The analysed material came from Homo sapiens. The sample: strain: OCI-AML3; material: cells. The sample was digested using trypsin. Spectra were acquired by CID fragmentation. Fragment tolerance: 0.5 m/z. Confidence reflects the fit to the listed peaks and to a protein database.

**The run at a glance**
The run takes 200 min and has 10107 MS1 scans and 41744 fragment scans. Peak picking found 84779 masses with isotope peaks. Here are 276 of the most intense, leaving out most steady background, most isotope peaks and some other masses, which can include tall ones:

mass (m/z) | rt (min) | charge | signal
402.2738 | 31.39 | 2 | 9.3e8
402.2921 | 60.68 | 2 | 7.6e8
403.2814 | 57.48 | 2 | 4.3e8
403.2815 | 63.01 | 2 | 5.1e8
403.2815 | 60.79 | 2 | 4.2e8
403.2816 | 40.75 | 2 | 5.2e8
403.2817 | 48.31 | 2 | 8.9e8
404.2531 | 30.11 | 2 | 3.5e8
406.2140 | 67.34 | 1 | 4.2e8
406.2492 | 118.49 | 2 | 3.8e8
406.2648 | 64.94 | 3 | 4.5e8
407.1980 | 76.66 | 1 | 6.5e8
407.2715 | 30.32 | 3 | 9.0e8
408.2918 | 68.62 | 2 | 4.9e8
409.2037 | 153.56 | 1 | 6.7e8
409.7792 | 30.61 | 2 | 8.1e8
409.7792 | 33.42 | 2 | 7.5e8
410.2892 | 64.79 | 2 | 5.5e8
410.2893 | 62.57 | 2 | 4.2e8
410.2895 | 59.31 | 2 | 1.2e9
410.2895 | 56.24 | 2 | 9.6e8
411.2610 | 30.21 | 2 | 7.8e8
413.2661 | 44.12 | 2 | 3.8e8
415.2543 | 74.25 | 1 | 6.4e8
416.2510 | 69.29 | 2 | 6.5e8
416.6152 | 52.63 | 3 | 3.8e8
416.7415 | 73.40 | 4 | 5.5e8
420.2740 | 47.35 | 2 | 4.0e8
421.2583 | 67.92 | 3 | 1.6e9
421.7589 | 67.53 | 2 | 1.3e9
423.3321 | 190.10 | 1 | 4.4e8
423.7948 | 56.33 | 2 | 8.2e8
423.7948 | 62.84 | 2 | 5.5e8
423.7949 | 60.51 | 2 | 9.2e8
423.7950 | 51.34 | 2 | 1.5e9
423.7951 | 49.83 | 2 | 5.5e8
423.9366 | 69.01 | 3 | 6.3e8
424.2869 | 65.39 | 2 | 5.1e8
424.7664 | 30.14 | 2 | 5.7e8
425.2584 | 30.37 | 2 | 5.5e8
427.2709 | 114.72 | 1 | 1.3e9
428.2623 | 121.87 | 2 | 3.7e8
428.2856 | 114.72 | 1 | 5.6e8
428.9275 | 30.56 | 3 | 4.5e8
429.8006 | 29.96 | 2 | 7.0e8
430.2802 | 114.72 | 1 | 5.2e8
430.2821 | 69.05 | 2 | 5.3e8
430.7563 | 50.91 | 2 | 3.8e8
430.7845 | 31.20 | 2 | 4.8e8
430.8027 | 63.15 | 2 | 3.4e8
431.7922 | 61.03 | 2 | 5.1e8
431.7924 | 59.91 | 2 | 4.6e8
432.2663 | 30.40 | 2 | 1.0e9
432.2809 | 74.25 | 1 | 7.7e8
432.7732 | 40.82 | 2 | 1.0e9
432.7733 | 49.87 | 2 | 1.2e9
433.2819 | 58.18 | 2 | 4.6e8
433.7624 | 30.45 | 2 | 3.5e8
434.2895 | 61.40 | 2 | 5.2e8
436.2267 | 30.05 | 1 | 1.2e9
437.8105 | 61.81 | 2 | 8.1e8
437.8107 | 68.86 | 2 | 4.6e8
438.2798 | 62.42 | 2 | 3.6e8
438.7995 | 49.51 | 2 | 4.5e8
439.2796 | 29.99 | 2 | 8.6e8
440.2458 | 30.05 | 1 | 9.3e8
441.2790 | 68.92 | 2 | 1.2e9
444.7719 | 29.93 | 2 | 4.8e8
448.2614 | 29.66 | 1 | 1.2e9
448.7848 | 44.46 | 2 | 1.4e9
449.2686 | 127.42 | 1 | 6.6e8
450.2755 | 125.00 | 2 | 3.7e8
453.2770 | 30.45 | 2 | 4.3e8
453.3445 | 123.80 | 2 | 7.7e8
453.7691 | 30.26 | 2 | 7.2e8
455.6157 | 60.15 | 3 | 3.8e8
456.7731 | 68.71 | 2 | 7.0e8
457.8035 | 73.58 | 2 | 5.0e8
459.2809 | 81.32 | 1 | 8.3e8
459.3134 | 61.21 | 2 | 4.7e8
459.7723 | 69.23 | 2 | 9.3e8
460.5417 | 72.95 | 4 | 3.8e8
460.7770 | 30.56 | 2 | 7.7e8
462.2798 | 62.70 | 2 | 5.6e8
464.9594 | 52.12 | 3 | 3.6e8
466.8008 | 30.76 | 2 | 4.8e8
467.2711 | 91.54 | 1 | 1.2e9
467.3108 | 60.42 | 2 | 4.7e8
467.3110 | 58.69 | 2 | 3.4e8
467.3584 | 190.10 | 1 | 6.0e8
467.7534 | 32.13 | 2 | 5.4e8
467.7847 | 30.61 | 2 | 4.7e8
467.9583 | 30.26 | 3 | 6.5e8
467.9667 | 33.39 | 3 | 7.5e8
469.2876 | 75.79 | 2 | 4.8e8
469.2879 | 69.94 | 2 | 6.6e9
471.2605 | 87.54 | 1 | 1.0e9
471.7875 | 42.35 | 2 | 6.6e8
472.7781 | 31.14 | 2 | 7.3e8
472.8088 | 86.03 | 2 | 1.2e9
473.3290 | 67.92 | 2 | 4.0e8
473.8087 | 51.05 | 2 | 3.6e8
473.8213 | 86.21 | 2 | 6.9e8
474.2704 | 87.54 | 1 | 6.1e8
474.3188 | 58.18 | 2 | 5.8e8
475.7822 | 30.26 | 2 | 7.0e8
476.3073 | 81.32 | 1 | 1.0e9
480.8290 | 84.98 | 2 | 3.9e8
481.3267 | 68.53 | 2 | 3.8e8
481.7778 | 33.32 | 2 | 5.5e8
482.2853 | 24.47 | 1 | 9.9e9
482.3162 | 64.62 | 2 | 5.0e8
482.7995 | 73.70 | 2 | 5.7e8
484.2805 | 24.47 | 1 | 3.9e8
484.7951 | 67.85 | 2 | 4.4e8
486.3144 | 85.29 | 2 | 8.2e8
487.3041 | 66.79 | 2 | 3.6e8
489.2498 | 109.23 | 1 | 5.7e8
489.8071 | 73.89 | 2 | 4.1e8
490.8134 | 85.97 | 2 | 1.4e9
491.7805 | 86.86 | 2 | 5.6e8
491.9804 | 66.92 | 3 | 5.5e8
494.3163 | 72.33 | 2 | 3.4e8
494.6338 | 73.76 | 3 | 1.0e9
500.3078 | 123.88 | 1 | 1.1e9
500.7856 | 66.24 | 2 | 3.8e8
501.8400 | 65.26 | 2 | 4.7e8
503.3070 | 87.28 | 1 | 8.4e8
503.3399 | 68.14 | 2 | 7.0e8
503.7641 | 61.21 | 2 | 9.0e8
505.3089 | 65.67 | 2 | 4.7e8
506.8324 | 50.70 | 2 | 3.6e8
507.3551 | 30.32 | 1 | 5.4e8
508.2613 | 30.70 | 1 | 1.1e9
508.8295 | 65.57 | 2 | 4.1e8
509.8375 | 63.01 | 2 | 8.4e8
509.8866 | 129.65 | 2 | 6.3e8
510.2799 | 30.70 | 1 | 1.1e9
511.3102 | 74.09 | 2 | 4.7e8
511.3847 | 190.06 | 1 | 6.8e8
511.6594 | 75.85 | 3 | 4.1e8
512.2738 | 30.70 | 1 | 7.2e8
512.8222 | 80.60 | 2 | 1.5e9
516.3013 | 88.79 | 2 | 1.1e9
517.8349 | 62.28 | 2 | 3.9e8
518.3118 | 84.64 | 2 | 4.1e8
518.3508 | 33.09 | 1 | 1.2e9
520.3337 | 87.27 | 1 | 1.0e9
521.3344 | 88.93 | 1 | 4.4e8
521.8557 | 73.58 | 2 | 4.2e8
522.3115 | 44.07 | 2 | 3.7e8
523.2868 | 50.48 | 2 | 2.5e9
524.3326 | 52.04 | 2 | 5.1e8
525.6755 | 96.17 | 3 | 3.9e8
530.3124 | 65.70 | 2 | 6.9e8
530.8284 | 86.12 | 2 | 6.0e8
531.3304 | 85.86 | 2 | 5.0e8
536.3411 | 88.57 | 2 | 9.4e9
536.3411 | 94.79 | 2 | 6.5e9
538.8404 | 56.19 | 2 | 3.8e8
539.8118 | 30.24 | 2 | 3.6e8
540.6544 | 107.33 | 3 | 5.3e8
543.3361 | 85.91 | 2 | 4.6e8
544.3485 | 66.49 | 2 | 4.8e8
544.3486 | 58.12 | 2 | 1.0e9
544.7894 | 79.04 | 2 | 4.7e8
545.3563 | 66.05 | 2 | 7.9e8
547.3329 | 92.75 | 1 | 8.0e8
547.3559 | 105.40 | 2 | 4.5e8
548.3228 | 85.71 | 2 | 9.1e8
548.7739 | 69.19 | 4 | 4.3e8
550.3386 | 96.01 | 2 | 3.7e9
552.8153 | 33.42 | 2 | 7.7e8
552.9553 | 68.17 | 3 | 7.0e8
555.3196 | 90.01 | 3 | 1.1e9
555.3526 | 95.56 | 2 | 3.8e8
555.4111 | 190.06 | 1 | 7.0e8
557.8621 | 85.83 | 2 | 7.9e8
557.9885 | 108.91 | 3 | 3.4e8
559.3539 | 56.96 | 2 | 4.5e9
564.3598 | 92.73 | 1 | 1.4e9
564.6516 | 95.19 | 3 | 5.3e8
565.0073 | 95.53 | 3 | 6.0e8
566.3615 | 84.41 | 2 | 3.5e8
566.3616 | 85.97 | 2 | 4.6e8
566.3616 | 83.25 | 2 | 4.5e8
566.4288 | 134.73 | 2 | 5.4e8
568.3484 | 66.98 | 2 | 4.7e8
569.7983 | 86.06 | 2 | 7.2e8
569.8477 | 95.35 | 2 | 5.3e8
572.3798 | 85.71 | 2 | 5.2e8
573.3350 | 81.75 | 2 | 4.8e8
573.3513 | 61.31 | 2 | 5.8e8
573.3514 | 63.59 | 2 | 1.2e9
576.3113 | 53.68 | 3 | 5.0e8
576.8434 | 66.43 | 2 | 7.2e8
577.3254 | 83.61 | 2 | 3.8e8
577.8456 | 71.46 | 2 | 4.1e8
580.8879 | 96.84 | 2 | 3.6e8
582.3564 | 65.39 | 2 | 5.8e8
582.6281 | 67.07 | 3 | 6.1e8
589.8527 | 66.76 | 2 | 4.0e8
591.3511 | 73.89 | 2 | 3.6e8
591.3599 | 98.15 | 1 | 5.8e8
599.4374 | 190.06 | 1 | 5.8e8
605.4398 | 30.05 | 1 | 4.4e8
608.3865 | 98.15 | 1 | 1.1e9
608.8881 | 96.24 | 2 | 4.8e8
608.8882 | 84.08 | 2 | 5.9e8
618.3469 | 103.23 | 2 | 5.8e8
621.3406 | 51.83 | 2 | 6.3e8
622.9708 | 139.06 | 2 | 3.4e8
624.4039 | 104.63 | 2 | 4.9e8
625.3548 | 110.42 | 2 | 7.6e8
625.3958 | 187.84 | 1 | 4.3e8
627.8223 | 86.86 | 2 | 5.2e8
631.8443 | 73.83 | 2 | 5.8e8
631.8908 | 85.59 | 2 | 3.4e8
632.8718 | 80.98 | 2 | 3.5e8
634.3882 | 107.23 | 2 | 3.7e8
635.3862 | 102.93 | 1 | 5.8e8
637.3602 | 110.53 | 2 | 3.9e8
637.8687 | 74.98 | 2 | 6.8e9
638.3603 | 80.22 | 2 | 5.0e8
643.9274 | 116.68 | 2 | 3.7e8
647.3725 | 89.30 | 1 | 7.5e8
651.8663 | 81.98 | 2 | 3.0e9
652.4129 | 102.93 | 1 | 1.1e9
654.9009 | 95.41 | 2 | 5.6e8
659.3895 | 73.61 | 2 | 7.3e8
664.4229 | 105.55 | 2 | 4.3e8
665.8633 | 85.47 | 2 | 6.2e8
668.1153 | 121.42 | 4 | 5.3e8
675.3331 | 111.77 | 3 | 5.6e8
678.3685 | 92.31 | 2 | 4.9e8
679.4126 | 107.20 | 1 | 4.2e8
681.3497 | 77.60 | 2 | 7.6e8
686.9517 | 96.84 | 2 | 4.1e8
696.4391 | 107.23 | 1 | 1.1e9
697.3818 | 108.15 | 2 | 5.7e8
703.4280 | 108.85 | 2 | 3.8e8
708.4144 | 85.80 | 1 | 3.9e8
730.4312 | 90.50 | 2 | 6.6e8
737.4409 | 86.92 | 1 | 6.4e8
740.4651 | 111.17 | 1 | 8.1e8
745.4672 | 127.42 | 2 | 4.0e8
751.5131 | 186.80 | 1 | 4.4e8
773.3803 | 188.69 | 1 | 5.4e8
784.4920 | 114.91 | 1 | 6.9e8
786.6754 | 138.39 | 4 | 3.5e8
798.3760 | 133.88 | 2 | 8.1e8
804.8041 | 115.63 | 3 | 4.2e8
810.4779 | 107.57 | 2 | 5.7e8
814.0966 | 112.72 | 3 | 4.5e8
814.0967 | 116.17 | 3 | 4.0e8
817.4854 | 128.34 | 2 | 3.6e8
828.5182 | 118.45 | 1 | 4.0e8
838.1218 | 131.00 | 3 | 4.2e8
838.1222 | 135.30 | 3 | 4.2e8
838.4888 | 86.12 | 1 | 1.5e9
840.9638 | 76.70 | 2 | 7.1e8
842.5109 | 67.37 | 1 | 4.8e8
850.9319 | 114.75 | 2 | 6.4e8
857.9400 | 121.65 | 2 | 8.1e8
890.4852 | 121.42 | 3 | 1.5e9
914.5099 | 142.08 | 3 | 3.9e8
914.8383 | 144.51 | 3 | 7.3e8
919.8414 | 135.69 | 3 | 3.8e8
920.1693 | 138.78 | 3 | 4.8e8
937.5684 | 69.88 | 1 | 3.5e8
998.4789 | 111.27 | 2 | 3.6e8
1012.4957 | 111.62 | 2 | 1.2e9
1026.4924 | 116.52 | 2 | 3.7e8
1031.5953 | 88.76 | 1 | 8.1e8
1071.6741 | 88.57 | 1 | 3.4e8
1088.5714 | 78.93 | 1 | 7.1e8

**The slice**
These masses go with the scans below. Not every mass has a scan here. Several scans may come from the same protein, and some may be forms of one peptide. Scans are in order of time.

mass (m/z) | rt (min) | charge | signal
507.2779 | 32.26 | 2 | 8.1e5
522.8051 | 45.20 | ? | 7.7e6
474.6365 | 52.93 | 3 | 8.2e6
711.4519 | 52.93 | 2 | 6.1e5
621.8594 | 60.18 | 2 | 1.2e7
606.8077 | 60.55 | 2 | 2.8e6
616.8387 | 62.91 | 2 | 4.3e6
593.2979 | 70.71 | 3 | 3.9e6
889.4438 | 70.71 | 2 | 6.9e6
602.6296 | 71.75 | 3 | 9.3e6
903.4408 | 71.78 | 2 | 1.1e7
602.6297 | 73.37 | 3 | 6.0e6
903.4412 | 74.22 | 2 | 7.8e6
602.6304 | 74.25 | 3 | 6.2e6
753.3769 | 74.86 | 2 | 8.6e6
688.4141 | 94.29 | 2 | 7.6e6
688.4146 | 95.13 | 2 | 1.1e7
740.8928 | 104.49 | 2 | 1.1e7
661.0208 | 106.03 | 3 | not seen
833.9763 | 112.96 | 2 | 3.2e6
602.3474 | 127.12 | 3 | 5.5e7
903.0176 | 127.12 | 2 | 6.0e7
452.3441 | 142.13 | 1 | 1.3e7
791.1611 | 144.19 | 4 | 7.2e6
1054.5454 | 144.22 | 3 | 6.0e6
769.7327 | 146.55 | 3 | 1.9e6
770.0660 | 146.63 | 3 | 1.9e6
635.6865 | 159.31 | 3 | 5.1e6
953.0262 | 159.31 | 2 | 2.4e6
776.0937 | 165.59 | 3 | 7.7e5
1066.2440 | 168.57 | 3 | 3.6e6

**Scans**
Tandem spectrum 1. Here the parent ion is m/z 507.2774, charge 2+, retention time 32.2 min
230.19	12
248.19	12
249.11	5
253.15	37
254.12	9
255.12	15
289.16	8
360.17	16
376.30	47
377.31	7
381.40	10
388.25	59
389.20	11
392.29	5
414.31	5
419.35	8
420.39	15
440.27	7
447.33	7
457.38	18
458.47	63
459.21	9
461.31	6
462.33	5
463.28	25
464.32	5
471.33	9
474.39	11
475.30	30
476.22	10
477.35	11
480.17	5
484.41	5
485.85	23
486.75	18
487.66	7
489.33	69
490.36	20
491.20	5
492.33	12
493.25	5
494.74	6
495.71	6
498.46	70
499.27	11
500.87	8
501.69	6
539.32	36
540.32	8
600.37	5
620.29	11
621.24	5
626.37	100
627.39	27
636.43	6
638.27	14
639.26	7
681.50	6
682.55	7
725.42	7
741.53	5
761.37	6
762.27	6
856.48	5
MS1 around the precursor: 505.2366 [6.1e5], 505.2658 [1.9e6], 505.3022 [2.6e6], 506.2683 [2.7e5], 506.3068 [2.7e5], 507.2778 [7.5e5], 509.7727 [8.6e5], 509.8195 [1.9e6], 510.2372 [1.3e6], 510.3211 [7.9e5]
Peak identities: {"b(3)": 289.16, "a(4)": 360.17, "y(1)": 376.30, "y(1) 13C": 377.31, "b(4)": 388.25, "b(4) 13C": 389.20, "y(5)^2": 420.39, "b(5)": 475.30, "b(5) 13C": 476.22, "precursor-H2O^2": 498.46, "y(2)": 539.32, "y(2) 13C": 540.32, "b(6)-H2O": 620.29, "y(3)": 626.37, "y(3) 13C": 627.39, "b(6)": 638.27, "b(6) 13C": 639.26, "y(4)": 725.42}
Top hit: SSNVSYK[TMT6plex] (near certain)

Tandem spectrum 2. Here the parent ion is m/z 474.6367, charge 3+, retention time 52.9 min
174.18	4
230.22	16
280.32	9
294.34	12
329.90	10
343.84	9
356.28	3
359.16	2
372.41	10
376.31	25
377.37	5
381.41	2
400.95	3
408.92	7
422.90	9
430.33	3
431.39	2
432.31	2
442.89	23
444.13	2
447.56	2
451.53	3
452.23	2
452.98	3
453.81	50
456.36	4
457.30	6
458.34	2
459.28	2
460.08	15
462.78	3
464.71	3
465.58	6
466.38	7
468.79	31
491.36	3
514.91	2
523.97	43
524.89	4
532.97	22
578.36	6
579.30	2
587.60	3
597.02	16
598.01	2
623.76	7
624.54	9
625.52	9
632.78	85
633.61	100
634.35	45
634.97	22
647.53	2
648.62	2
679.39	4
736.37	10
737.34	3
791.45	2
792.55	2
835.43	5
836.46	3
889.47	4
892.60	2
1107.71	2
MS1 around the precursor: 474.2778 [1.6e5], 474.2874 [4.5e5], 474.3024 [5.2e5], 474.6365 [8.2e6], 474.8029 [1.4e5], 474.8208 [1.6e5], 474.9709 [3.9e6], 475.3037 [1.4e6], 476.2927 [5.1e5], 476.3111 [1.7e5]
Peak identities: {"b(1)^2": 294.34, "b(2)^2": 343.84, "b(3)^2": 372.41, "y(1)": 376.31, "y(1) 13C": 377.37, "b(4)^2": 422.90, "b(5)^2": 466.38, "precursor-H2O^3": 468.79, "y(2)": 491.36, "b(6)^2": 523.97, "y(3)": 578.36, "y(3) 13C": 579.30, "b(1)": 587.60, "y(4)": 679.39, "y(5)": 736.37, "y(5) 13C": 737.34, "y(6)": 835.43, "y(6) 13C": 836.46}
Top hit: [TMT6plex]-K[TMT6plex]VGTSDK[TMT6plex] (near certain)

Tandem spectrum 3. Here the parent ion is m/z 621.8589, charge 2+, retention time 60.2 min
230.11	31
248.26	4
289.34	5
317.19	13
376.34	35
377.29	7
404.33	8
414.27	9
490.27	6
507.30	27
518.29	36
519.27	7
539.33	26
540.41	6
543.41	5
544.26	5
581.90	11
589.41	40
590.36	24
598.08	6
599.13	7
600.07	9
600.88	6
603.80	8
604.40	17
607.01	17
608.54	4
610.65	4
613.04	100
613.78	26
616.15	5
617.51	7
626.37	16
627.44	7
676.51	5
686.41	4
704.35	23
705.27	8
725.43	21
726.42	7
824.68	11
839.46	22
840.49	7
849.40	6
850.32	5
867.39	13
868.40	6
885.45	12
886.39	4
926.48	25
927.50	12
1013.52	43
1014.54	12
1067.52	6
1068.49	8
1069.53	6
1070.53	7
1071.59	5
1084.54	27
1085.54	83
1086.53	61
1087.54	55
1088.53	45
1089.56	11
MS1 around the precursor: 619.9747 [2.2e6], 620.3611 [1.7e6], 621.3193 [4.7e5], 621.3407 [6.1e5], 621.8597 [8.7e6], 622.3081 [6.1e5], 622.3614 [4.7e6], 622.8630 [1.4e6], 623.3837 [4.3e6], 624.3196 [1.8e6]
Compared with scan 1, the neutral mass is about 229.16 Da heavier. Recurring here: scan 1's y(1), y(2), y(3) and y(4). Shifted by that mass: scan 1's b(3) to 518.29, b(5) to 704.35, b(6) to 867.39.
Peak identities: {"a(1)": 289.34, "b(1)": 317.19, "y(1)": 376.34, "y(1) 13C": 377.29, "b(2)": 404.33, "a(3)": 490.27, "b(3)": 518.29, "b(3) 13C": 519.27, "y(2)": 539.33, "y(2) 13C": 540.41, "precursor-H2O^2": 613.04, "y(3)": 626.37, "y(3) 13C": 627.44, "b(5)-H2O": 686.41, "b(5)": 704.35, "b(5) 13C": 705.27, "y(4)": 725.43, "y(4) 13C": 726.42, "y(5)": 839.46, "y(5) 13C": 840.49, "b(6)-H2O": 849.40, "b(6)": 867.39, "b(6) 13C": 868.40, "y(6)": 926.48, "y(6) 13C": 927.50}
Top hit: [TMT6plex]-SSNVSYK[TMT6plex] (near certain)

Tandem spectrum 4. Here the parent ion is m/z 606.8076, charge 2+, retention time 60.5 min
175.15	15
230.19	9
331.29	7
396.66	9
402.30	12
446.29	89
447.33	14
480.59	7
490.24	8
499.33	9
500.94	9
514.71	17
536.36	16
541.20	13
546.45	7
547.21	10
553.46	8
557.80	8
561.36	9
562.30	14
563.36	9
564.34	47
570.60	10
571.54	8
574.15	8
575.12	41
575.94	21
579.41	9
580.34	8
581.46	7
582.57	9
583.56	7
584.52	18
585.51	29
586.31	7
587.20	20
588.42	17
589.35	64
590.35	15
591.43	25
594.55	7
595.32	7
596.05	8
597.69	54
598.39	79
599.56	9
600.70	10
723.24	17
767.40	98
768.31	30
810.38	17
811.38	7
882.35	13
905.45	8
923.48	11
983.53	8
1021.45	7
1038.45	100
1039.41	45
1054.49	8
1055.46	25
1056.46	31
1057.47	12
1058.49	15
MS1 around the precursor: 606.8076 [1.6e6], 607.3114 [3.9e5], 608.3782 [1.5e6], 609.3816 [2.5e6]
Peak identities: {"y(1)": 175.15, "b(1)": 331.29, "b(2)": 446.29, "b(2) 13C": 447.33, "y(4)": 490.24, "precursor-H2O^2": 597.69, "b(4)": 723.24, "y(6)": 767.40, "y(6) 13C": 768.31, "b(5)": 810.38, "b(5) 13C": 811.38, "y(7)": 882.35, "b(6)-H2O": 905.45, "b(6)": 923.48, "b(7)-NH3": 1021.45, "b(7)": 1038.45, "b(7) 13C": 1039.41}
Top hit: [TMT6plex]-TDYNSLDR (near certain)

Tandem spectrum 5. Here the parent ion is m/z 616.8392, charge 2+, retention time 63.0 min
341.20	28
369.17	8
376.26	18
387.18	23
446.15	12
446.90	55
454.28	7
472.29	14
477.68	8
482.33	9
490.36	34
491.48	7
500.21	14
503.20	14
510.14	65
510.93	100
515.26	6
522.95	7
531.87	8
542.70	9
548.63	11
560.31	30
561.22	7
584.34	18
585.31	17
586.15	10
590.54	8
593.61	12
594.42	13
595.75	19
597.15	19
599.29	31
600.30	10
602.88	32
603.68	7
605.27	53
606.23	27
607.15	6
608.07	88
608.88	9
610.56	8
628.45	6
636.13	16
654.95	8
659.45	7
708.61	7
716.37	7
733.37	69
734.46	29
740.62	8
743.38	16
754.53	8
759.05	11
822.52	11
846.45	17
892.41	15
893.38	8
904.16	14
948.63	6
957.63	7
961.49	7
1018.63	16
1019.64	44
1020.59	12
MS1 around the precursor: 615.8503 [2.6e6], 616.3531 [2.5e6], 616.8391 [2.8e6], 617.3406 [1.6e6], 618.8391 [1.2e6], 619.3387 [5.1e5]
Peak identities: {"b(4)-H2O": 369.17, "y(1)": 376.26, "b(4)": 387.18, "b(5)-H2O": 482.33, "y(2)": 490.36, "y(2) 13C": 491.48, "b(5)": 500.21, "y(7)^2": 531.87, "y(8)^2": 560.31, "y(3)": 605.27, "y(3) 13C": 606.23, "precursor-H2O^2": 608.07, "b(6)": 628.45, "y(4)-NH3": 716.37, "y(4)": 733.37, "y(4) 13C": 734.46, "b(7)": 743.38, "y(5)": 846.45, "y(6)": 961.49}
Top hit: IGTDIQDNK[TMT6plex] (near certain)

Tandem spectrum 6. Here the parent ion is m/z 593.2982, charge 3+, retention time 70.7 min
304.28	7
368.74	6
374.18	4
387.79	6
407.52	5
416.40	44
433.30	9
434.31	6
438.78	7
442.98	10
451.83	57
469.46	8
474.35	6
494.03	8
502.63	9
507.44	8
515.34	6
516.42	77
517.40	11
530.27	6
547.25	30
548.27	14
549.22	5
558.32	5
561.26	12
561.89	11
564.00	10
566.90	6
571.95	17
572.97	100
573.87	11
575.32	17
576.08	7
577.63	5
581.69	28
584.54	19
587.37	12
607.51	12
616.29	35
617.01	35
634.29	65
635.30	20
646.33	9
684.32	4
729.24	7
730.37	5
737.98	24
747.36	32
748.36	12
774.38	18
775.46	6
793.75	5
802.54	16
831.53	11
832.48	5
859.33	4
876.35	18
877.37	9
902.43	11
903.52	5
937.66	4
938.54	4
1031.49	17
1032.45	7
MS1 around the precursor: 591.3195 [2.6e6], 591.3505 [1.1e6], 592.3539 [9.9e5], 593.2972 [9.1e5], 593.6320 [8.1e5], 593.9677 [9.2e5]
Peak identities: {"y(2)": 304.28, "y(6)^2": 374.18, "b(2) or b(6)^2": 416.40, "y(3)": 433.30, "y(7)^2": 438.78, "b(7)-H2O^2": 442.98, "b(7)^2": 451.83, "y(8)^2": 474.35, "y(9)^2": 502.63, "b(8)^2": 516.42, "y(4)-NH3": 530.27, "y(4)": 547.25, "y(4) 13C": 548.27, "b(9)-H2O^2": 564.00, "y(10)^2": 566.90, "b(9)^2": 572.97, "precursor-H2O^3": 587.37, "b(10)-H2O^2": 607.51, "b(10)^2": 616.29, "y(5)": 634.29, "y(5) 13C": 635.30, "b(4)": 646.33, "b(12)^2": 737.98, "y(6)": 747.36, "y(6) 13C": 748.36, "b(5)": 774.38, "b(5) 13C": 775.46, "b(13)^2": 802.54, "b(6)": 831.53, "b(6) 13C": 832.48, "y(7)": 876.35, "y(7) 13C": 877.37, "b(7)": 902.43, "b(7) 13C": 903.52, "b(8)": 1031.49, "b(8) 13C": 1032.45}
Top hit: [TMT6plex]-SVTEQGAELSNEER (near certain)

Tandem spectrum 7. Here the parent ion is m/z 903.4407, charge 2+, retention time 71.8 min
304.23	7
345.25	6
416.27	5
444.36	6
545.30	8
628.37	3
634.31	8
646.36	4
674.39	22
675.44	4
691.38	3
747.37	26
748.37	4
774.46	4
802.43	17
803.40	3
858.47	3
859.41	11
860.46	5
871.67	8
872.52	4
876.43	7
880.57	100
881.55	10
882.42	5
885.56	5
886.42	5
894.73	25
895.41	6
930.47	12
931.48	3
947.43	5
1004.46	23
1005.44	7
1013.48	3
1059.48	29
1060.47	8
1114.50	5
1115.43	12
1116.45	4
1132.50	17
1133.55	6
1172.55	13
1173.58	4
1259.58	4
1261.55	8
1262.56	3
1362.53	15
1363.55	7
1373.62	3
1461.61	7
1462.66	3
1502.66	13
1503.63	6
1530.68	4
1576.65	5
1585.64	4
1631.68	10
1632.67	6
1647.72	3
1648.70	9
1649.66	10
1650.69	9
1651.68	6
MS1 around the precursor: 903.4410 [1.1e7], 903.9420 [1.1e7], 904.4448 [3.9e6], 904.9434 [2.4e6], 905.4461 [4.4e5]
Compared with scan 6, this peptide measures about 27.99 Da heavier. The peaks in common include scan 6's y(2), y(5), y(6) and y(7). Shifted by that mass: scan 6's b(4) to 674.39, b(5) to 802.43, b(6) to 859.41, b(7) to 930.47, b(8) to 1059.48.
Peak identities: {"y(2)": 304.23, "b(1)": 345.25, "a(2)": 416.27, "b(2)": 444.36, "b(3)": 545.30, "y(5)": 634.31, "a(4)": 646.36, "b(4)": 674.39, "b(4) 13C": 675.44, "y(6)": 747.37, "y(6) 13C": 748.37, "a(5)": 774.46, "b(5)": 802.43, "b(5) 13C": 803.40, "y(7)-H2O": 858.47, "b(6)": 859.41, "b(6) 13C": 860.46, "y(7)": 876.43, "precursor-H2O^2": 894.73, "b(7)": 930.47, "b(7) 13C": 931.48, "y(8)": 947.43, "y(9)": 1004.46, "y(9) 13C": 1005.44, "b(8)": 1059.48, "b(8) 13C": 1060.47, "y(10)-H2O": 1114.50, "y(10)-NH3": 1115.43, "y(10)-NH3 13C": 1116.45, "y(10)": 1132.50, "y(10) 13C": 1133.55, "b(9)": 1172.55, "b(9) 13C": 1173.58, "b(10)": 1259.58, "y(11)": 1261.55, "y(11) 13C": 1262.56, "y(12)": 1362.53, "y(12) 13C": 1363.55, "b(11)": 1373.62, "y(13)": 1461.61, "y(13) 13C": 1462.66, "b(12)": 1502.66, "b(12) 13C": 1503.63, "b(13)": 1631.68, "b(13) 13C": 1632.67}
Top hit: [TMT6plex]-S[Formyl]VTEQGAELSNEER (very likely)

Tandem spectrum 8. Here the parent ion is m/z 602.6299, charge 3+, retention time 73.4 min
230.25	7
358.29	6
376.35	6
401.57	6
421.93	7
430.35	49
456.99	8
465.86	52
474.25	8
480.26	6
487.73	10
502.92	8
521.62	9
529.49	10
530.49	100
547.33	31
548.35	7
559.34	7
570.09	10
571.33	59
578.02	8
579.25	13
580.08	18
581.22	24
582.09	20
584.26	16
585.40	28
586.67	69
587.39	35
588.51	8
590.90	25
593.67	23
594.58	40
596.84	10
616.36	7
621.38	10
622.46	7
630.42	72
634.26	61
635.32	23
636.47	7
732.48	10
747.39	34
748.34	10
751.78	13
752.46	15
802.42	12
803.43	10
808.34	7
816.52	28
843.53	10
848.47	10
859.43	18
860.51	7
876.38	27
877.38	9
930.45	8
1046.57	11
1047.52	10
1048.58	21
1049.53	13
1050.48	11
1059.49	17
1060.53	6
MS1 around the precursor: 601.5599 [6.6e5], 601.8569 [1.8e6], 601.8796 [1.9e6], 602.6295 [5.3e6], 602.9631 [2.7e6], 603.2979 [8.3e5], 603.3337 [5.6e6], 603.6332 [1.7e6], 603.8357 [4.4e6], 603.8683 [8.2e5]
Peak identities: {"b(7)^2": 465.86, "y(8)^2": 474.25, "y(9)^2": 502.92, "b(8)^2": 530.49, "y(4)": 547.33, "y(4) 13C": 548.35, "b(9)-H2O^2": 578.02, "b(9)^2": 586.67, "precursor-H2O^3": 596.84, "y(5)-H2O": 616.36, "b(10)-H2O^2": 621.38, "b(10)^2": 630.42, "y(5)": 634.26, "y(5) 13C": 635.32, "y(6)": 747.39, "y(6) 13C": 748.34, "b(12)^2": 751.78, "b(5)": 802.42, "b(13)^2": 816.52, "b(6)": 859.43, "b(6) 13C": 860.51, "y(7)": 876.38, "y(7) 13C": 877.38, "b(7)": 930.45, "b(8)": 1059.49, "b(8) 13C": 1060.53}
Top hit: [TMT6plex]-S[Formyl]VTEQGAELSNEER (long shot) / [TMT6plex]-SVT[Formyl]EQGAELSNEER (long shot)
The peaks do not settle the modification site.

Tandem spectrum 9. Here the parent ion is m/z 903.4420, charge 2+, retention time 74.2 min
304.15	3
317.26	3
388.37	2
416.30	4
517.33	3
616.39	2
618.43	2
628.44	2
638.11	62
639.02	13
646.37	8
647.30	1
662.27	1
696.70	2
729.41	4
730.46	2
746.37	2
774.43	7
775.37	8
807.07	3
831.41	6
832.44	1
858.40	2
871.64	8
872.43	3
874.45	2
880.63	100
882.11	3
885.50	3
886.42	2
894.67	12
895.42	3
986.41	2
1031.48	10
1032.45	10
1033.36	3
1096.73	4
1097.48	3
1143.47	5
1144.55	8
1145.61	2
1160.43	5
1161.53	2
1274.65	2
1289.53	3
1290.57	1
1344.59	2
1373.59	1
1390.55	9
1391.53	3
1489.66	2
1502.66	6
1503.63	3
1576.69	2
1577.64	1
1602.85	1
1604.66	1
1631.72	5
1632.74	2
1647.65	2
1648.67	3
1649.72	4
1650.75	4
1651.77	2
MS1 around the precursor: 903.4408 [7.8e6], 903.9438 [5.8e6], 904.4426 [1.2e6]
Same precursor as scan 7, but 2 min later. A modification may sit on another residue here, which would move the fragments between the two sites. Recurring here: scan 7's b(12), b(13) and y(2).
Peak identities: {"y(2)": 304.15, "b(1)": 317.26, "b(2)": 416.30, "b(3)": 517.33, "a(4)": 618.43, "b(4)": 646.37, "b(4) 13C": 647.30, "y(5)": 662.27, "b(5)": 774.43, "y(6)": 775.37, "b(6)": 831.41, "b(6) 13C": 832.44, "a(7)": 874.45, "b(7)-NH3": 885.50, "precursor-H2O^2": 894.67, "b(8)": 1031.48, "y(9)": 1032.45, "y(9) 13C": 1033.36, "y(10)-NH3": 1143.47, "b(9)": 1144.55, "b(9) 13C": 1145.61, "y(10)": 1160.43, "y(10) 13C": 1161.53, "y(11)": 1289.53, "y(11) 13C": 1290.57, "y(12)": 1390.55, "y(12) 13C": 1391.53, "y(13)": 1489.66, "b(12)": 1502.66, "b(12) 13C": 1503.63, "b(13)": 1631.72, "b(13) 13C": 1632.74}
Top hit: [TMT6plex]-SVTEQGAELS[Formyl]NEER (very likely)

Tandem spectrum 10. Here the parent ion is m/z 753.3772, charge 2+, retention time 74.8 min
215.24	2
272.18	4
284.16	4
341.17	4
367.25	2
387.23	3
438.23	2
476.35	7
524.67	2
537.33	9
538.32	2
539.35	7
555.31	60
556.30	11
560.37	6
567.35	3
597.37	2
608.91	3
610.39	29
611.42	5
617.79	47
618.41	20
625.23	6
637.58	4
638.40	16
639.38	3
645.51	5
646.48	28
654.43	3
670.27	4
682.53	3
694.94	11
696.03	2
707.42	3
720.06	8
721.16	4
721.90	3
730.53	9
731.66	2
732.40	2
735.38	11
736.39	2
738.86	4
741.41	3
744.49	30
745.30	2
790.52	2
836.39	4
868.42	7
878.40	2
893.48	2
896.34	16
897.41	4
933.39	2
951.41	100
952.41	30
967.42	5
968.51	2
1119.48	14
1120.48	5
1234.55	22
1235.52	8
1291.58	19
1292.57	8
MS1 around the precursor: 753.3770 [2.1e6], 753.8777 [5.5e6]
Peak identities: {"y(2)": 215.24, "y(3)": 272.18, "b(1)": 367.25, "y(4)": 387.23, "b(3)": 539.35, "y(6)": 555.31, "y(6) 13C": 556.30, "b(4)": 610.39, "b(4) 13C": 611.42, "b(10)^2": 617.79, "b(11)^2": 646.48, "y(7)": 670.27, "b(12)^2": 694.94, "b(5)": 707.42, "precursor-H2O^2": 744.49, "b(6)": 836.39, "y(9)-H2O": 878.40, "y(9)": 896.34, "y(9) 13C": 897.41, "b(7)-H2O": 933.39, "b(7)": 951.41, "b(7) 13C": 952.41, "y(10)": 967.42, "y(10) 13C": 968.51, "b(9)": 1119.48, "b(9) 13C": 1120.48, "b(10)": 1234.55, "b(10) 13C": 1235.52, "b(11)": 1291.58, "b(11) 13C": 1292.57}
Top hit: [TMT6plex]-HTAAPT[Formyl]DPADGPV (very likely)

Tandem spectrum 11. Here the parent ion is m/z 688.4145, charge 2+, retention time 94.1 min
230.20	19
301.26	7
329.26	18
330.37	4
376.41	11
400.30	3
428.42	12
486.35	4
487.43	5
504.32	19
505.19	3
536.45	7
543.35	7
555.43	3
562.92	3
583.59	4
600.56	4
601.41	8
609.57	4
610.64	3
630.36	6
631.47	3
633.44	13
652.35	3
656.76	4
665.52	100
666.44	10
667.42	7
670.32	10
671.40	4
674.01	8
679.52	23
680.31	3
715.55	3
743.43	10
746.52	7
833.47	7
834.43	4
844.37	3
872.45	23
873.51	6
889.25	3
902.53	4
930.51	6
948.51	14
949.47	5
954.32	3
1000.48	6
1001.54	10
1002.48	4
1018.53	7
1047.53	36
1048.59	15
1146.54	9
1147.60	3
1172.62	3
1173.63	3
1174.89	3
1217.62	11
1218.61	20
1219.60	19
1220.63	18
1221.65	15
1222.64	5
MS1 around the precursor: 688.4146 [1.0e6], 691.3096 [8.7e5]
Peak identities: {"a(1)": 301.26, "b(1)": 329.26, "y(1)": 376.41, "a(2)": 400.30, "b(2)": 428.42, "y(2)-H2O": 486.35, "y(2)": 504.32, "y(2) 13C": 505.19, "b(3)": 543.35, "b(4)": 630.36, "b(4) 13C": 631.47, "y(3)": 633.44, "precursor-H2O^2": 679.52, "a(5)": 715.55, "b(5)": 743.43, "y(4)": 746.52, "y(5)": 833.47, "y(5) 13C": 834.43, "b(6)": 872.45, "b(6) 13C": 873.51, "y(6)-H2O": 930.51, "y(6)": 948.51, "y(6) 13C": 949.47, "b(7)": 1000.48, "y(7)": 1047.53, "y(7) 13C": 1048.59}
Top hit: [TMT6plex]-VVS[Formyl]SIEQK[TMT6plex] (very likely)

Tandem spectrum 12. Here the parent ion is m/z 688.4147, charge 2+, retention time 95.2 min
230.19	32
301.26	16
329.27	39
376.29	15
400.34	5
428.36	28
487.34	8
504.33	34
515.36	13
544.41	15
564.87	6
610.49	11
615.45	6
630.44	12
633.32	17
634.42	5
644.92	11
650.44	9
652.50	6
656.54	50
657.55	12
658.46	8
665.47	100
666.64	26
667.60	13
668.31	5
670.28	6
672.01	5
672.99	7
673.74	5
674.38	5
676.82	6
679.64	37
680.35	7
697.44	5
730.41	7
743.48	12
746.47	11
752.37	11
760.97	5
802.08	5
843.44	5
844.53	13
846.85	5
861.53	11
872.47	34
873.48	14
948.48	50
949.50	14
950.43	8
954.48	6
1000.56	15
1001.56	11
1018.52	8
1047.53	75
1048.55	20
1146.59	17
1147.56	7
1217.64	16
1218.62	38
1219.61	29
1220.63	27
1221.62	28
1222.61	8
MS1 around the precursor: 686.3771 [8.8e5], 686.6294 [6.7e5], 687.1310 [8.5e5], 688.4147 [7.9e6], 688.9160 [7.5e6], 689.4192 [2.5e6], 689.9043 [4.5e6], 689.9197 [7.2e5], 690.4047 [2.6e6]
Same precursor as scan 11. A modification may sit on another residue here, which would move the fragments between the two sites. The peaks in common include that scan's b(6), b(7), y(1), y(2), y(3), y(4), y(6) and y(7).
Peak identities: {"a(1)": 301.26, "b(1)": 329.27, "y(1)": 376.29, "a(2)": 400.34, "b(2)": 428.36, "a(3) or y(2)-NH3": 487.34, "y(2)": 504.33, "b(3)": 515.36, "y(3)-H2O": 615.45, "b(4)": 630.44, "y(3)": 633.32, "y(3) 13C": 634.42, "precursor-H2O^2": 679.64, "b(5)": 743.48, "y(4)": 746.47, "y(5)-H2O": 843.44, "a(6) or y(5)-NH3": 844.53, "y(5)": 861.53, "b(6)": 872.47, "b(6) 13C": 873.48, "y(6)": 948.48, "y(6) 13C": 949.50, "b(7)": 1000.56, "b(7) 13C": 1001.56, "y(7)": 1047.53, "y(7) 13C": 1048.55}
Top hit: [TMT6plex]-VVSS[Formyl]IEQK[TMT6plex] (very likely)

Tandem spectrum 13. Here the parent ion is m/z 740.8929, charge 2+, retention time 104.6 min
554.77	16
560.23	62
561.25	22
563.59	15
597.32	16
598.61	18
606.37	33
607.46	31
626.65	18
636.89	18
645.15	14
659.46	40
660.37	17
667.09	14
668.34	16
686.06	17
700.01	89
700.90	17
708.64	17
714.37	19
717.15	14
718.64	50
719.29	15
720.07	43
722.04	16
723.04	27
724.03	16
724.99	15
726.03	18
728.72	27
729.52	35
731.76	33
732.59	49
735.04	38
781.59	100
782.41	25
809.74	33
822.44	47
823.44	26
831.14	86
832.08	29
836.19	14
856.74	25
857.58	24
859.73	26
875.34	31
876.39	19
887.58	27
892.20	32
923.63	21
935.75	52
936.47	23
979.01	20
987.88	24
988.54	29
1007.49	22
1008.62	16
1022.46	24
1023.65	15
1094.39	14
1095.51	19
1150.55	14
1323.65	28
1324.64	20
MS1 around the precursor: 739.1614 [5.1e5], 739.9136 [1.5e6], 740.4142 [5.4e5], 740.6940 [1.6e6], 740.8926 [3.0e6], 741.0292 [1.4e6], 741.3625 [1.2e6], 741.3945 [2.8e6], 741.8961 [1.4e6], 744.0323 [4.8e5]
Peak identities: {"y(5)": 606.37, "b(3)": 645.15, "precursor-H2O^2": 731.76, "y(6)": 735.04, "y(7)": 836.19, "b(5)": 875.34, "b(5) 13C": 876.39, "y(8) or b(6)": 1022.46, "y(9)": 1150.55}
Top hit: [TMT6plex]-TQWTEFNGIR (very likely)

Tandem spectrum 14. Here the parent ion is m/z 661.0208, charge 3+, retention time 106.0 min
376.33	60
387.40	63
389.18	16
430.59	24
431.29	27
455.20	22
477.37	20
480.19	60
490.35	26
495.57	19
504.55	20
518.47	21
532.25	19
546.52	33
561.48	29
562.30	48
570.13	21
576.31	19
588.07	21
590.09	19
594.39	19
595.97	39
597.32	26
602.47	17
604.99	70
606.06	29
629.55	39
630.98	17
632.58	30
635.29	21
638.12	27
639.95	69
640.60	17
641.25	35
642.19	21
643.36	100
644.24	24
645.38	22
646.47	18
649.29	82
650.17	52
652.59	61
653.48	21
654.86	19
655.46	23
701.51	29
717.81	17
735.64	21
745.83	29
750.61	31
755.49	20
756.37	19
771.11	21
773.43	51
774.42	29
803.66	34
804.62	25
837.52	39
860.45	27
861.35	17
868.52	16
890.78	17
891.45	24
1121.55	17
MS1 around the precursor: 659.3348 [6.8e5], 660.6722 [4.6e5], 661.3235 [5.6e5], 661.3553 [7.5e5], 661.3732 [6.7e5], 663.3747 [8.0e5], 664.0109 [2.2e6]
Peak identities: {"y(1)": 376.33, "y(5)^2": 387.40, "y(7)^2": 504.55, "b(7)^2": 561.48, "y(3)": 562.30, "y(8)^2": 597.32, "b(8)^2": 604.99, "y(9)^2": 641.25, "b(4) or b(10)-H2O^2": 701.51, "y(5)": 773.43, "y(5) 13C": 774.42, "b(12)^2": 803.66, "y(6)": 860.45, "y(6) 13C": 861.35, "b(7)": 1121.55}
Top hit: DK[TMT6plex]DISWFSPNGEK[TMT6plex] (near certain)

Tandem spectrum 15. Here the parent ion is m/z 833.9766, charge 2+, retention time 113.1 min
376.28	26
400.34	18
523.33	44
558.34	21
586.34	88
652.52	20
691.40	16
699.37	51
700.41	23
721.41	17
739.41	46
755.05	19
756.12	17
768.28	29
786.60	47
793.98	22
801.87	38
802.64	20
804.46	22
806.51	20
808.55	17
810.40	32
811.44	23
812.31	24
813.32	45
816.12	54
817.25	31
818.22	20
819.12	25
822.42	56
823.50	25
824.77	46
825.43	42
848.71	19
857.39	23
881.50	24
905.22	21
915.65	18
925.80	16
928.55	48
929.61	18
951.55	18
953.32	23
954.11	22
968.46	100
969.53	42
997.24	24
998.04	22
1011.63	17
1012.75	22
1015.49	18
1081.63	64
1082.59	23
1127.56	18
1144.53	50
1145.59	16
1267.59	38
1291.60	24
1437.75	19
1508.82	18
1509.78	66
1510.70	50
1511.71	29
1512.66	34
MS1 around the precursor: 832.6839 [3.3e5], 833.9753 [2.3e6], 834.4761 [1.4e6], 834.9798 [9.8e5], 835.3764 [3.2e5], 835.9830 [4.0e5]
Peak identities: {"y(1)": 376.28, "b(2)": 400.34, "y(2)": 523.33, "a(4)": 558.34, "b(4)": 586.34, "y(3)": 652.52, "b(5)": 699.37, "b(5) 13C": 700.41, "y(4)-H2O": 721.41, "y(4)": 739.41, "y(5)": 810.40, "precursor-H2O^2": 824.77, "b(7)": 857.39, "y(6)": 881.50, "b(8)": 928.55, "b(8) 13C": 929.61, "y(7)": 968.46, "y(7) 13C": 969.53, "b(9)": 1015.49, "y(8)": 1081.63, "y(8) 13C": 1082.59, "b(10)": 1144.53, "b(10) 13C": 1145.59, "y(10)": 1267.59, "b(11)": 1291.60}
Top hit: [TMT6plex]-GLGEISAASEFK[TMT6plex] (near certain)

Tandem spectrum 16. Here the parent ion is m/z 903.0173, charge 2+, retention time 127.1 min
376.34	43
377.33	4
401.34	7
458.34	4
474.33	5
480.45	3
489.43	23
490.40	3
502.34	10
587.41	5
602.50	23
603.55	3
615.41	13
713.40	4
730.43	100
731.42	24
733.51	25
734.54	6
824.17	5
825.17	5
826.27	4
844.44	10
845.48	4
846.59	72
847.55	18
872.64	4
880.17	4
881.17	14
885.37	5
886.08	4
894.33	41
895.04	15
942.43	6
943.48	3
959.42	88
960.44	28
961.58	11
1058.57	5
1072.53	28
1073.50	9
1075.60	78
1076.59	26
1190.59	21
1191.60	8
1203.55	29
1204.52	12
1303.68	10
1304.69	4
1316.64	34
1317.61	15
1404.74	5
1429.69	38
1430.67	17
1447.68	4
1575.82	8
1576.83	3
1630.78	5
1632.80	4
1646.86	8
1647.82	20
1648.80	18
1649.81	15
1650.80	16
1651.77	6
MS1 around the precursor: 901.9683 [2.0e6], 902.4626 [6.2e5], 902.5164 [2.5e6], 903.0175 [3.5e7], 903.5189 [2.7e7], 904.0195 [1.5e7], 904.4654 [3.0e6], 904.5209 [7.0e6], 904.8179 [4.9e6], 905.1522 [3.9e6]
Peak identities: {"y(1)": 376.34, "y(6)^2": 480.45, "y(4)-H2O": 713.40, "b(4)": 733.51, "b(4) 13C": 734.54, "y(5)": 846.59, "y(5) 13C": 847.55, "precursor-H2O^2": 894.33, "y(6) or b(6)": 959.42, "y(7)": 1072.53, "y(7) 13C": 1073.50, "b(10)": 1429.69, "b(10) 13C": 1430.67}
Top hit: [TMT6plex]-M[Oxidation]IENLLDLNQK[TMT6plex] (likely)

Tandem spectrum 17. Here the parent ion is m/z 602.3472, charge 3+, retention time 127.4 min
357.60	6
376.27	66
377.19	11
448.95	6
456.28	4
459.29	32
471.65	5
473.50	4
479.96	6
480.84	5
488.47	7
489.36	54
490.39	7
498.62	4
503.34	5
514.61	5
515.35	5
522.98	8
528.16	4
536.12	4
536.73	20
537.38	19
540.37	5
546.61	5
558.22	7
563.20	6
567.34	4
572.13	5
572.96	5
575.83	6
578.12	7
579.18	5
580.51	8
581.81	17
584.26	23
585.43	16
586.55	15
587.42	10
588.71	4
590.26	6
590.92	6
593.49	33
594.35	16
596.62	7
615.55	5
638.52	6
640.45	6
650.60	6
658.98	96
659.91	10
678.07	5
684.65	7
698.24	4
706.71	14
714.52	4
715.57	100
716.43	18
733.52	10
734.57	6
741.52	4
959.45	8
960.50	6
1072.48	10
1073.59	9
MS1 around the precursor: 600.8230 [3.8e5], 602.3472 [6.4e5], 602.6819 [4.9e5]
Peak identities: {"y(1)": 376.27, "y(7)^2": 536.73, "b(10)^2": 715.57, "b(4)": 733.52, "b(4) 13C": 734.57, "b(6) or y(6)": 959.45, "y(7)": 1072.48}
Top hit: [TMT6plex]-M[Oxidation]IENLLDLNQK[TMT6plex] (likely)

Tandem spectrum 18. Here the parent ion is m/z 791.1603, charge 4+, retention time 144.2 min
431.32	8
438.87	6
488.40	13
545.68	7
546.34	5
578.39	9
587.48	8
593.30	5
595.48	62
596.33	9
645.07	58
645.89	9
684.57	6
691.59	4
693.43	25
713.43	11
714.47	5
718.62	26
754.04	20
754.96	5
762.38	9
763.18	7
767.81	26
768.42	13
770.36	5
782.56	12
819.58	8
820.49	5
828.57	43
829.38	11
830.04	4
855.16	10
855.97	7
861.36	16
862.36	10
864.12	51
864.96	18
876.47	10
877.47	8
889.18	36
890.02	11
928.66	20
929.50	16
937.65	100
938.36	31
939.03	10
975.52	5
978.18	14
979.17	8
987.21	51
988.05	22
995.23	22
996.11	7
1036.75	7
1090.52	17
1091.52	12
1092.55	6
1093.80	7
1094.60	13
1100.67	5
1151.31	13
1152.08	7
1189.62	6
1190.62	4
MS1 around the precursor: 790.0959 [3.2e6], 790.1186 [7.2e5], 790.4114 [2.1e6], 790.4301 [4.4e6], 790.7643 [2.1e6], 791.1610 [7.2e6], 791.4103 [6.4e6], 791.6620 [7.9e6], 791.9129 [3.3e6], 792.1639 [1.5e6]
Peak identities: {"y(7)^2": 431.32, "y(10)^2": 587.48, "b(8)^2": 595.48, "y(11)^2 or b(9)^2": 645.07, "y(12)^2": 693.43, "b(4)": 713.43, "b(4) 13C": 714.47, "y(14)^2": 828.57, "y(7)": 861.36, "y(7) 13C": 862.36, "y(15)^2": 864.12, "b(5)": 876.47, "b(13)^2": 889.18, "b(14)-H2O^2 or y(16)-H2O^2": 928.66, "y(16)^2 or b(14)^2": 937.65, "b(6)": 975.52, "y(17)-H2O^2": 978.18, "y(17)^2": 987.21, "b(15)^2": 995.23, "y(18)^2": 1036.75, "b(7)": 1090.52, "b(7) 13C": 1091.52, "b(17)^2": 1100.67, "b(18)^2": 1151.31, "b(8)": 1189.62, "b(8) 13C": 1190.62}
Top hit: [TMT6plex]-LQLEYVDVVFANRPDPNTPMEETVR (near certain)

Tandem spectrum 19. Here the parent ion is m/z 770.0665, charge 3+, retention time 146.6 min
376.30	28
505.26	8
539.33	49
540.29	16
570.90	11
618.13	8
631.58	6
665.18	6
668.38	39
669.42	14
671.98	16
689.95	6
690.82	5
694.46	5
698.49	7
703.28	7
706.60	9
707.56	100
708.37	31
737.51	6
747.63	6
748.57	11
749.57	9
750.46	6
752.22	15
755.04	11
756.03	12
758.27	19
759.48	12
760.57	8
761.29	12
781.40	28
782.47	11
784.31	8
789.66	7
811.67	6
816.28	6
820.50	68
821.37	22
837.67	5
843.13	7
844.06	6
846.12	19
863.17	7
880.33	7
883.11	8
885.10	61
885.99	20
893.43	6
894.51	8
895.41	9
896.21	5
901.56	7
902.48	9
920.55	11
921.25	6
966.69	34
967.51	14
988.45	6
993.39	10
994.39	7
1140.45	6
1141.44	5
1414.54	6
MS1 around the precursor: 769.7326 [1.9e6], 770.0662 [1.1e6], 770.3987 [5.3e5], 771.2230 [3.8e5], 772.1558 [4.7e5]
Peak identities: {"y(1)": 376.30, "b(3)": 505.26, "y(2)": 539.33, "y(2) 13C": 540.29, "b(8)^2": 570.90, "b(4)": 665.18, "y(3)": 668.38, "y(3) 13C": 669.42, "b(10)^2": 671.98, "b(11)-H2O^2": 698.49, "b(11)^2": 707.56, "b(12)-H2O^2": 755.04, "y(11)-H2O^2": 756.03, "b(5)-H2O": 761.29, "y(4)": 781.40, "y(4) 13C": 782.47, "b(13)^2": 820.50, "b(6)": 880.33, "b(14)^2": 885.10, "y(5)": 894.51, "b(15)^2": 966.69, "b(7)": 993.39, "b(7) 13C": 994.39, "b(8)": 1140.45, "b(8) 13C": 1141.44}
Top hit: [TMT6plex]-GSMC[Carbamidomethyl]NTLFSDAILEYK[TMT6plex] selected as M+1 (near certain)

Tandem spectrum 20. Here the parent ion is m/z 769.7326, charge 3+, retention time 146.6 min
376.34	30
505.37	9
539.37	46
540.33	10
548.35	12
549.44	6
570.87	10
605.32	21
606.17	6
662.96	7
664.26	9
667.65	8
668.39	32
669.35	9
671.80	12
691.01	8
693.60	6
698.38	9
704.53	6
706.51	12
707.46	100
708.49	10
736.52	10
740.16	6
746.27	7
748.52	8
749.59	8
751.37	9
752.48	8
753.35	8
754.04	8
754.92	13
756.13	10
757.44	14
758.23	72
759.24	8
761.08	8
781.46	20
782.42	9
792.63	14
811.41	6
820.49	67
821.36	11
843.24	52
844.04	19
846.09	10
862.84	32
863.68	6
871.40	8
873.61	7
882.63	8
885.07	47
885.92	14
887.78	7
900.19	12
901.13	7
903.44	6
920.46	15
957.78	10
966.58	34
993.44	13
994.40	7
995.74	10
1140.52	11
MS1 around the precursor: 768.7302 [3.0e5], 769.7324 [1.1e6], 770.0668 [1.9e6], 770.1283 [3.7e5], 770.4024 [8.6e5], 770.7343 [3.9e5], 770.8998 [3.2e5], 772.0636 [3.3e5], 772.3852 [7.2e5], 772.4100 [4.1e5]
Peak identities: {"y(1)": 376.34, "b(3)": 505.37, "y(2)": 539.37, "y(2) 13C": 540.33, "b(8)^2": 570.87, "b(9)-H2O^2": 605.32, "b(10)-H2O^2": 662.96, "y(3)": 668.39, "y(3) 13C": 669.35, "b(10)^2": 671.80, "b(11)-H2O^2": 698.38, "b(11)^2": 707.46, "a(5)": 751.37, "b(12)-H2O^2": 754.92, "y(4)": 781.46, "y(4) 13C": 782.42, "b(13)-H2O^2": 811.41, "b(13)^2": 820.49, "b(14)^2": 885.07, "b(15)^2": 966.58, "b(7)": 993.44, "b(7) 13C": 994.40, "b(8)": 1140.52}
Top hit: [TMT6plex]-GSMC[Carbamidomethyl]NTLFSDAILEYK[TMT6plex] (near certain)

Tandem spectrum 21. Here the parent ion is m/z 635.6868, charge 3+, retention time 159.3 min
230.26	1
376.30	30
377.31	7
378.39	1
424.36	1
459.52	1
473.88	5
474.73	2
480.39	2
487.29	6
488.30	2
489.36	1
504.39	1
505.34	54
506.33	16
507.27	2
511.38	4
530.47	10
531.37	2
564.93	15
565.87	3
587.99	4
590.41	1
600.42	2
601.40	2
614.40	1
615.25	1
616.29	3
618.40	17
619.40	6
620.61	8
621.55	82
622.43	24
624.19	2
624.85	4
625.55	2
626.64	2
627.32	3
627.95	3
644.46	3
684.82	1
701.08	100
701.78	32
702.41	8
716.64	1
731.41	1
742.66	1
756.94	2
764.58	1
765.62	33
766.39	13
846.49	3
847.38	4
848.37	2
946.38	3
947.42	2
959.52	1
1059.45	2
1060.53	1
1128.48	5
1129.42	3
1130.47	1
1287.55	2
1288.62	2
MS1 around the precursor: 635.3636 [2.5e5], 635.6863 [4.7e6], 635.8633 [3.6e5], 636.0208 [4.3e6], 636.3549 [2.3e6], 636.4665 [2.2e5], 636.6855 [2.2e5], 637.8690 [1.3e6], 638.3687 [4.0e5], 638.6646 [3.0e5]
Peak identities: {"y(1)": 376.30, "y(1) 13C": 377.31, "b(6)^2": 473.88, "y(6)^2": 480.39, "y(2)-H2O": 487.29, "y(2)-H2O 13C": 488.30, "y(2)": 505.34, "y(2) 13C": 506.33, "b(7)^2": 530.47, "y(3)": 618.40, "y(3) 13C": 619.40, "b(10)^2": 701.08, "b(11)^2": 765.62, "y(5)": 846.49, "b(5)": 847.38, "b(5) 13C": 848.37, "b(6)": 946.38, "b(6) 13C": 947.42, "b(7)": 1059.45, "b(7) 13C": 1060.53}
Top hit: [TMT6plex]-DIC[Carbamidomethyl]NDVLS[Formyl]LLEK[TMT6plex] (very likely)

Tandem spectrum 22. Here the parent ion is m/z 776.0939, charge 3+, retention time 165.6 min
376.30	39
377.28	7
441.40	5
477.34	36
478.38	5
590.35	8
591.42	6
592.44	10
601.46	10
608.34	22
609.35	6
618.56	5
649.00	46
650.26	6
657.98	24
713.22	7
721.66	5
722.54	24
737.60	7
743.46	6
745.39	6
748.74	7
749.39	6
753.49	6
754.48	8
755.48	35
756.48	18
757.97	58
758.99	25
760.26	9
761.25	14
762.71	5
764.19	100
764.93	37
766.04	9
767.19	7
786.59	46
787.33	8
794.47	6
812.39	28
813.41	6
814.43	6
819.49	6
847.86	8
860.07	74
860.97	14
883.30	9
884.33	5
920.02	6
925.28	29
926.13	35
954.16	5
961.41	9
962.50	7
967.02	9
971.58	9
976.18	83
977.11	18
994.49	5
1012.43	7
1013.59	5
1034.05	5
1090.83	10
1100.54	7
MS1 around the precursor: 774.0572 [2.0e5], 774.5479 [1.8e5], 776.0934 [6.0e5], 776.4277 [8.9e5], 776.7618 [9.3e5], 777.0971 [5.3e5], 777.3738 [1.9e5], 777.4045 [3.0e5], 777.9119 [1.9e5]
Peak identities: {"y(1)": 376.30, "y(1) 13C": 377.28, "y(2)": 477.34, "y(2) 13C": 478.38, "y(3)-H2O": 590.35, "b(9)-H2O^2": 592.44, "b(9)^2": 601.46, "y(3)": 608.34, "y(3) 13C": 609.35, "b(10)-H2O^2": 649.00, "b(10)^2": 657.98, "b(11)^2": 722.54, "a(5)": 743.46, "b(5)-H2O": 753.49, "y(4)": 755.48, "y(4) 13C": 756.48, "b(12)^2": 757.97, "b(13)^2": 786.59, "y(5)-H2O": 794.47, "y(5)": 812.39, "y(5) 13C": 813.41, "b(14)^2": 860.07, "b(16)-H2O^2": 967.02, "b(7)": 971.58, "b(16)^2": 976.18, "b(8)": 1100.54}
Top hit: [TMT6plex]-ALEEVSIETIEAGFMTK[TMT6plex] (near certain)

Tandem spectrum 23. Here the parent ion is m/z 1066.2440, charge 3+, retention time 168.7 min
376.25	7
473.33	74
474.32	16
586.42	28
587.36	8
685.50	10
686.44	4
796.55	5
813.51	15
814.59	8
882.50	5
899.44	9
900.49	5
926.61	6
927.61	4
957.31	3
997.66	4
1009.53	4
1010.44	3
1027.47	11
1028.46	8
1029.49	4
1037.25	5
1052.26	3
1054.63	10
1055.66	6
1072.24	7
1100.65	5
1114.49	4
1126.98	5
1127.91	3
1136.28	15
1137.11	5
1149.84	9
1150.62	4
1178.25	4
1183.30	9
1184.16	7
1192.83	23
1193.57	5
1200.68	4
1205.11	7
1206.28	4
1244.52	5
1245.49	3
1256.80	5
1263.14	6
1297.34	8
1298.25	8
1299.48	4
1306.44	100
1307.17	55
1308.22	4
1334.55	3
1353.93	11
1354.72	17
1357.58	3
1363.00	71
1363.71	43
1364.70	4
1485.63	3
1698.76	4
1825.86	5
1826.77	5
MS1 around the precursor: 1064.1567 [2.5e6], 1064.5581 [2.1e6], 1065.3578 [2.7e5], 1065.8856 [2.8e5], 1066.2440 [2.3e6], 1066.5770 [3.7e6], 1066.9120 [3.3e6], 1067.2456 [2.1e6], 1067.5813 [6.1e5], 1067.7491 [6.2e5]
Peak identities: {"y(1)": 376.25, "y(2)": 473.33, "y(2) 13C": 474.32, "y(3)": 586.42, "y(3) 13C": 587.36, "y(4)": 685.50, "y(4) 13C": 686.44, "y(5)-NH3": 796.55, "y(5)": 813.51, "y(5) 13C": 814.59, "b(9)-NH3": 882.50, "b(9)": 899.44, "b(9) 13C": 900.49, "y(6)": 926.61, "y(6) 13C": 927.61, "y(7)": 997.66, "b(11)-H2O": 1009.53, "b(11)": 1027.47, "b(11) 13C": 1028.46, "y(8)": 1054.63, "y(8) 13C": 1055.66, "b(21)^2": 1072.24, "b(22)^2": 1100.65, "b(12)": 1114.49, "b(23)-H2O^2": 1126.98, "b(23)^2": 1136.28, "y(20)^2": 1149.84, "b(24)^2": 1192.83, "b(25)^2": 1256.80, "y(22)^2": 1263.14, "b(26)^2": 1306.44, "b(27)-H2O^2": 1353.93, "b(27)^2": 1363.00}
Top hit: NEGVSSVLLGASNADQLMENIGAIQVLPK[TMT6plex] (near certain)

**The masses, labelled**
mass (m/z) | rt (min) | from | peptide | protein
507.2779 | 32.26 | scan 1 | SSNVSYK[TMT6plex] | IGF2R
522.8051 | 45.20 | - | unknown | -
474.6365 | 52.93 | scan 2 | [TMT6plex]-K[TMT6plex]VGTSDK[TMT6plex] | IGF2R
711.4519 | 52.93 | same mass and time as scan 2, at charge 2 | [TMT6plex]-K[TMT6plex]VGTSDK[TMT6plex] | IGF2R
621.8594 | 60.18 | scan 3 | [TMT6plex]-SSNVSYK[TMT6plex] | IGF2R
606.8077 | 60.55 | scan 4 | [TMT6plex]-TDYNSLDR | TMEM168
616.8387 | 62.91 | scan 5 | IGTDIQDNK[TMT6plex] | FDPS
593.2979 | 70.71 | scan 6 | [TMT6plex]-SVTEQGAELSNEER | YWHAZ
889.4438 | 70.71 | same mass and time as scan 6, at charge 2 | [TMT6plex]-SVTEQGAELSNEER | YWHAZ
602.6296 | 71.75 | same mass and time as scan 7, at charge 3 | [TMT6plex]-S[Formyl]VTEQGAELSNEER | YWHAZ
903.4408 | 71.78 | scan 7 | [TMT6plex]-S[Formyl]VTEQGAELSNEER | YWHAZ
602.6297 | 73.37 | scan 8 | [TMT6plex]-S[Formyl]VTEQGAELSNEER (only a guess) | YWHAZ, if the peptide is right
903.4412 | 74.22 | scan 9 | [TMT6plex]-SVTEQGAELS[Formyl]NEER | YWHAZ
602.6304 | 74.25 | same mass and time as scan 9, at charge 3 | [TMT6plex]-SVTEQGAELS[Formyl]NEER | YWHAZ
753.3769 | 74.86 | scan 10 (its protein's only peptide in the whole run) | [TMT6plex]-HTAAPT[Formyl]DPADGPV | PLP2 (rests on one peptide)
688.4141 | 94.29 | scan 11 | [TMT6plex]-VVS[Formyl]SIEQK[TMT6plex] | YWHAZ
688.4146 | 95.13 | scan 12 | [TMT6plex]-VVSS[Formyl]IEQK[TMT6plex] | YWHAZ
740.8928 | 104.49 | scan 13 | [TMT6plex]-TQWTEFNGIR | OTULINL
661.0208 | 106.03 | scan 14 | DK[TMT6plex]DISWFSPNGEK[TMT6plex] | NCAM1
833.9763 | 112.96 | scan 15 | [TMT6plex]-GLGEISAASEFK[TMT6plex] | NCAM1
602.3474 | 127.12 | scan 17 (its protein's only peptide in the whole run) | [TMT6plex]-M[Oxidation]IENLLDLNQK[TMT6plex] (uncertain) | BLTP2, if the peptide is right (rests on one peptide)
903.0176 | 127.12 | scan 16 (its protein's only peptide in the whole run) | [TMT6plex]-M[Oxidation]IENLLDLNQK[TMT6plex] (uncertain) | BLTP2, if the peptide is right (rests on one peptide)
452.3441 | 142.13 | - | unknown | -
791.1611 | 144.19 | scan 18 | [TMT6plex]-LQLEYVDVVFANRPDPNTPMEETVR | KCNAB2
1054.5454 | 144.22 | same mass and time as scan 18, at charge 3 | [TMT6plex]-LQLEYVDVVFANRPDPNTPMEETVR | KCNAB2
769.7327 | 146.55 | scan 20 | [TMT6plex]-GSMC[Carbamidomethyl]NTLFSDAILEYK[TMT6plex] | OTULINL
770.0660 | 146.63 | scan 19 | [TMT6plex]-GSMC[Carbamidomethyl]NTLFSDAILEYK[TMT6plex] selected as M+1 | OTULINL
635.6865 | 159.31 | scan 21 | [TMT6plex]-DIC[Carbamidomethyl]NDVLS[Formyl]LLEK[TMT6plex] | YWHAZ
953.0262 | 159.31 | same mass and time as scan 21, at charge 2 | [TMT6plex]-DIC[Carbamidomethyl]NDVLS[Formyl]LLEK[TMT6plex] | YWHAZ
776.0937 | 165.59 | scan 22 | [TMT6plex]-ALEEVSIETIEAGFMTK[TMT6plex] | IDH1
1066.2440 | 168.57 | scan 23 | NEGVSSVLLGASNADQLMENIGAIQVLPK[TMT6plex] | KCNAB2

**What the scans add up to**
- Scans 1, 2 and 3: 2 peptides of Cation-independent mannose-6-phosphate receptor (IGF2R, P11717). These scans cover residues 2206-2212 and 2346-2352 of its 2491 residues.
- Scans 6, 7, 9, 11, 12 and 21: 3 peptides of 14-3-3 protein zeta/delta (YWHAZ, P63104). These scans cover residues 28-41, 61-68 and 92-103 of its 245 residues. Scan 8 may belong here too.
- Scans 13, 19 and 20: 2 peptides of Inactive ubiquitin thioesterase OTULINL (OTULINL, Q9NUU6). These scans cover residues 208-217 and 223-238 of its 356 residues.
- Scans 14 and 15: 2 peptides of Neural cell adhesion molecule 1 (NCAM1, P13591). These scans cover residues 49-61 and 593-604 of its 858 residues.
- Scans 18 and 23: 2 peptides of Voltage-gated potassium channel subunit beta-2 (KCNAB2, Q13303). These scans cover residues 147-171 and 314-342 of its 367 residues.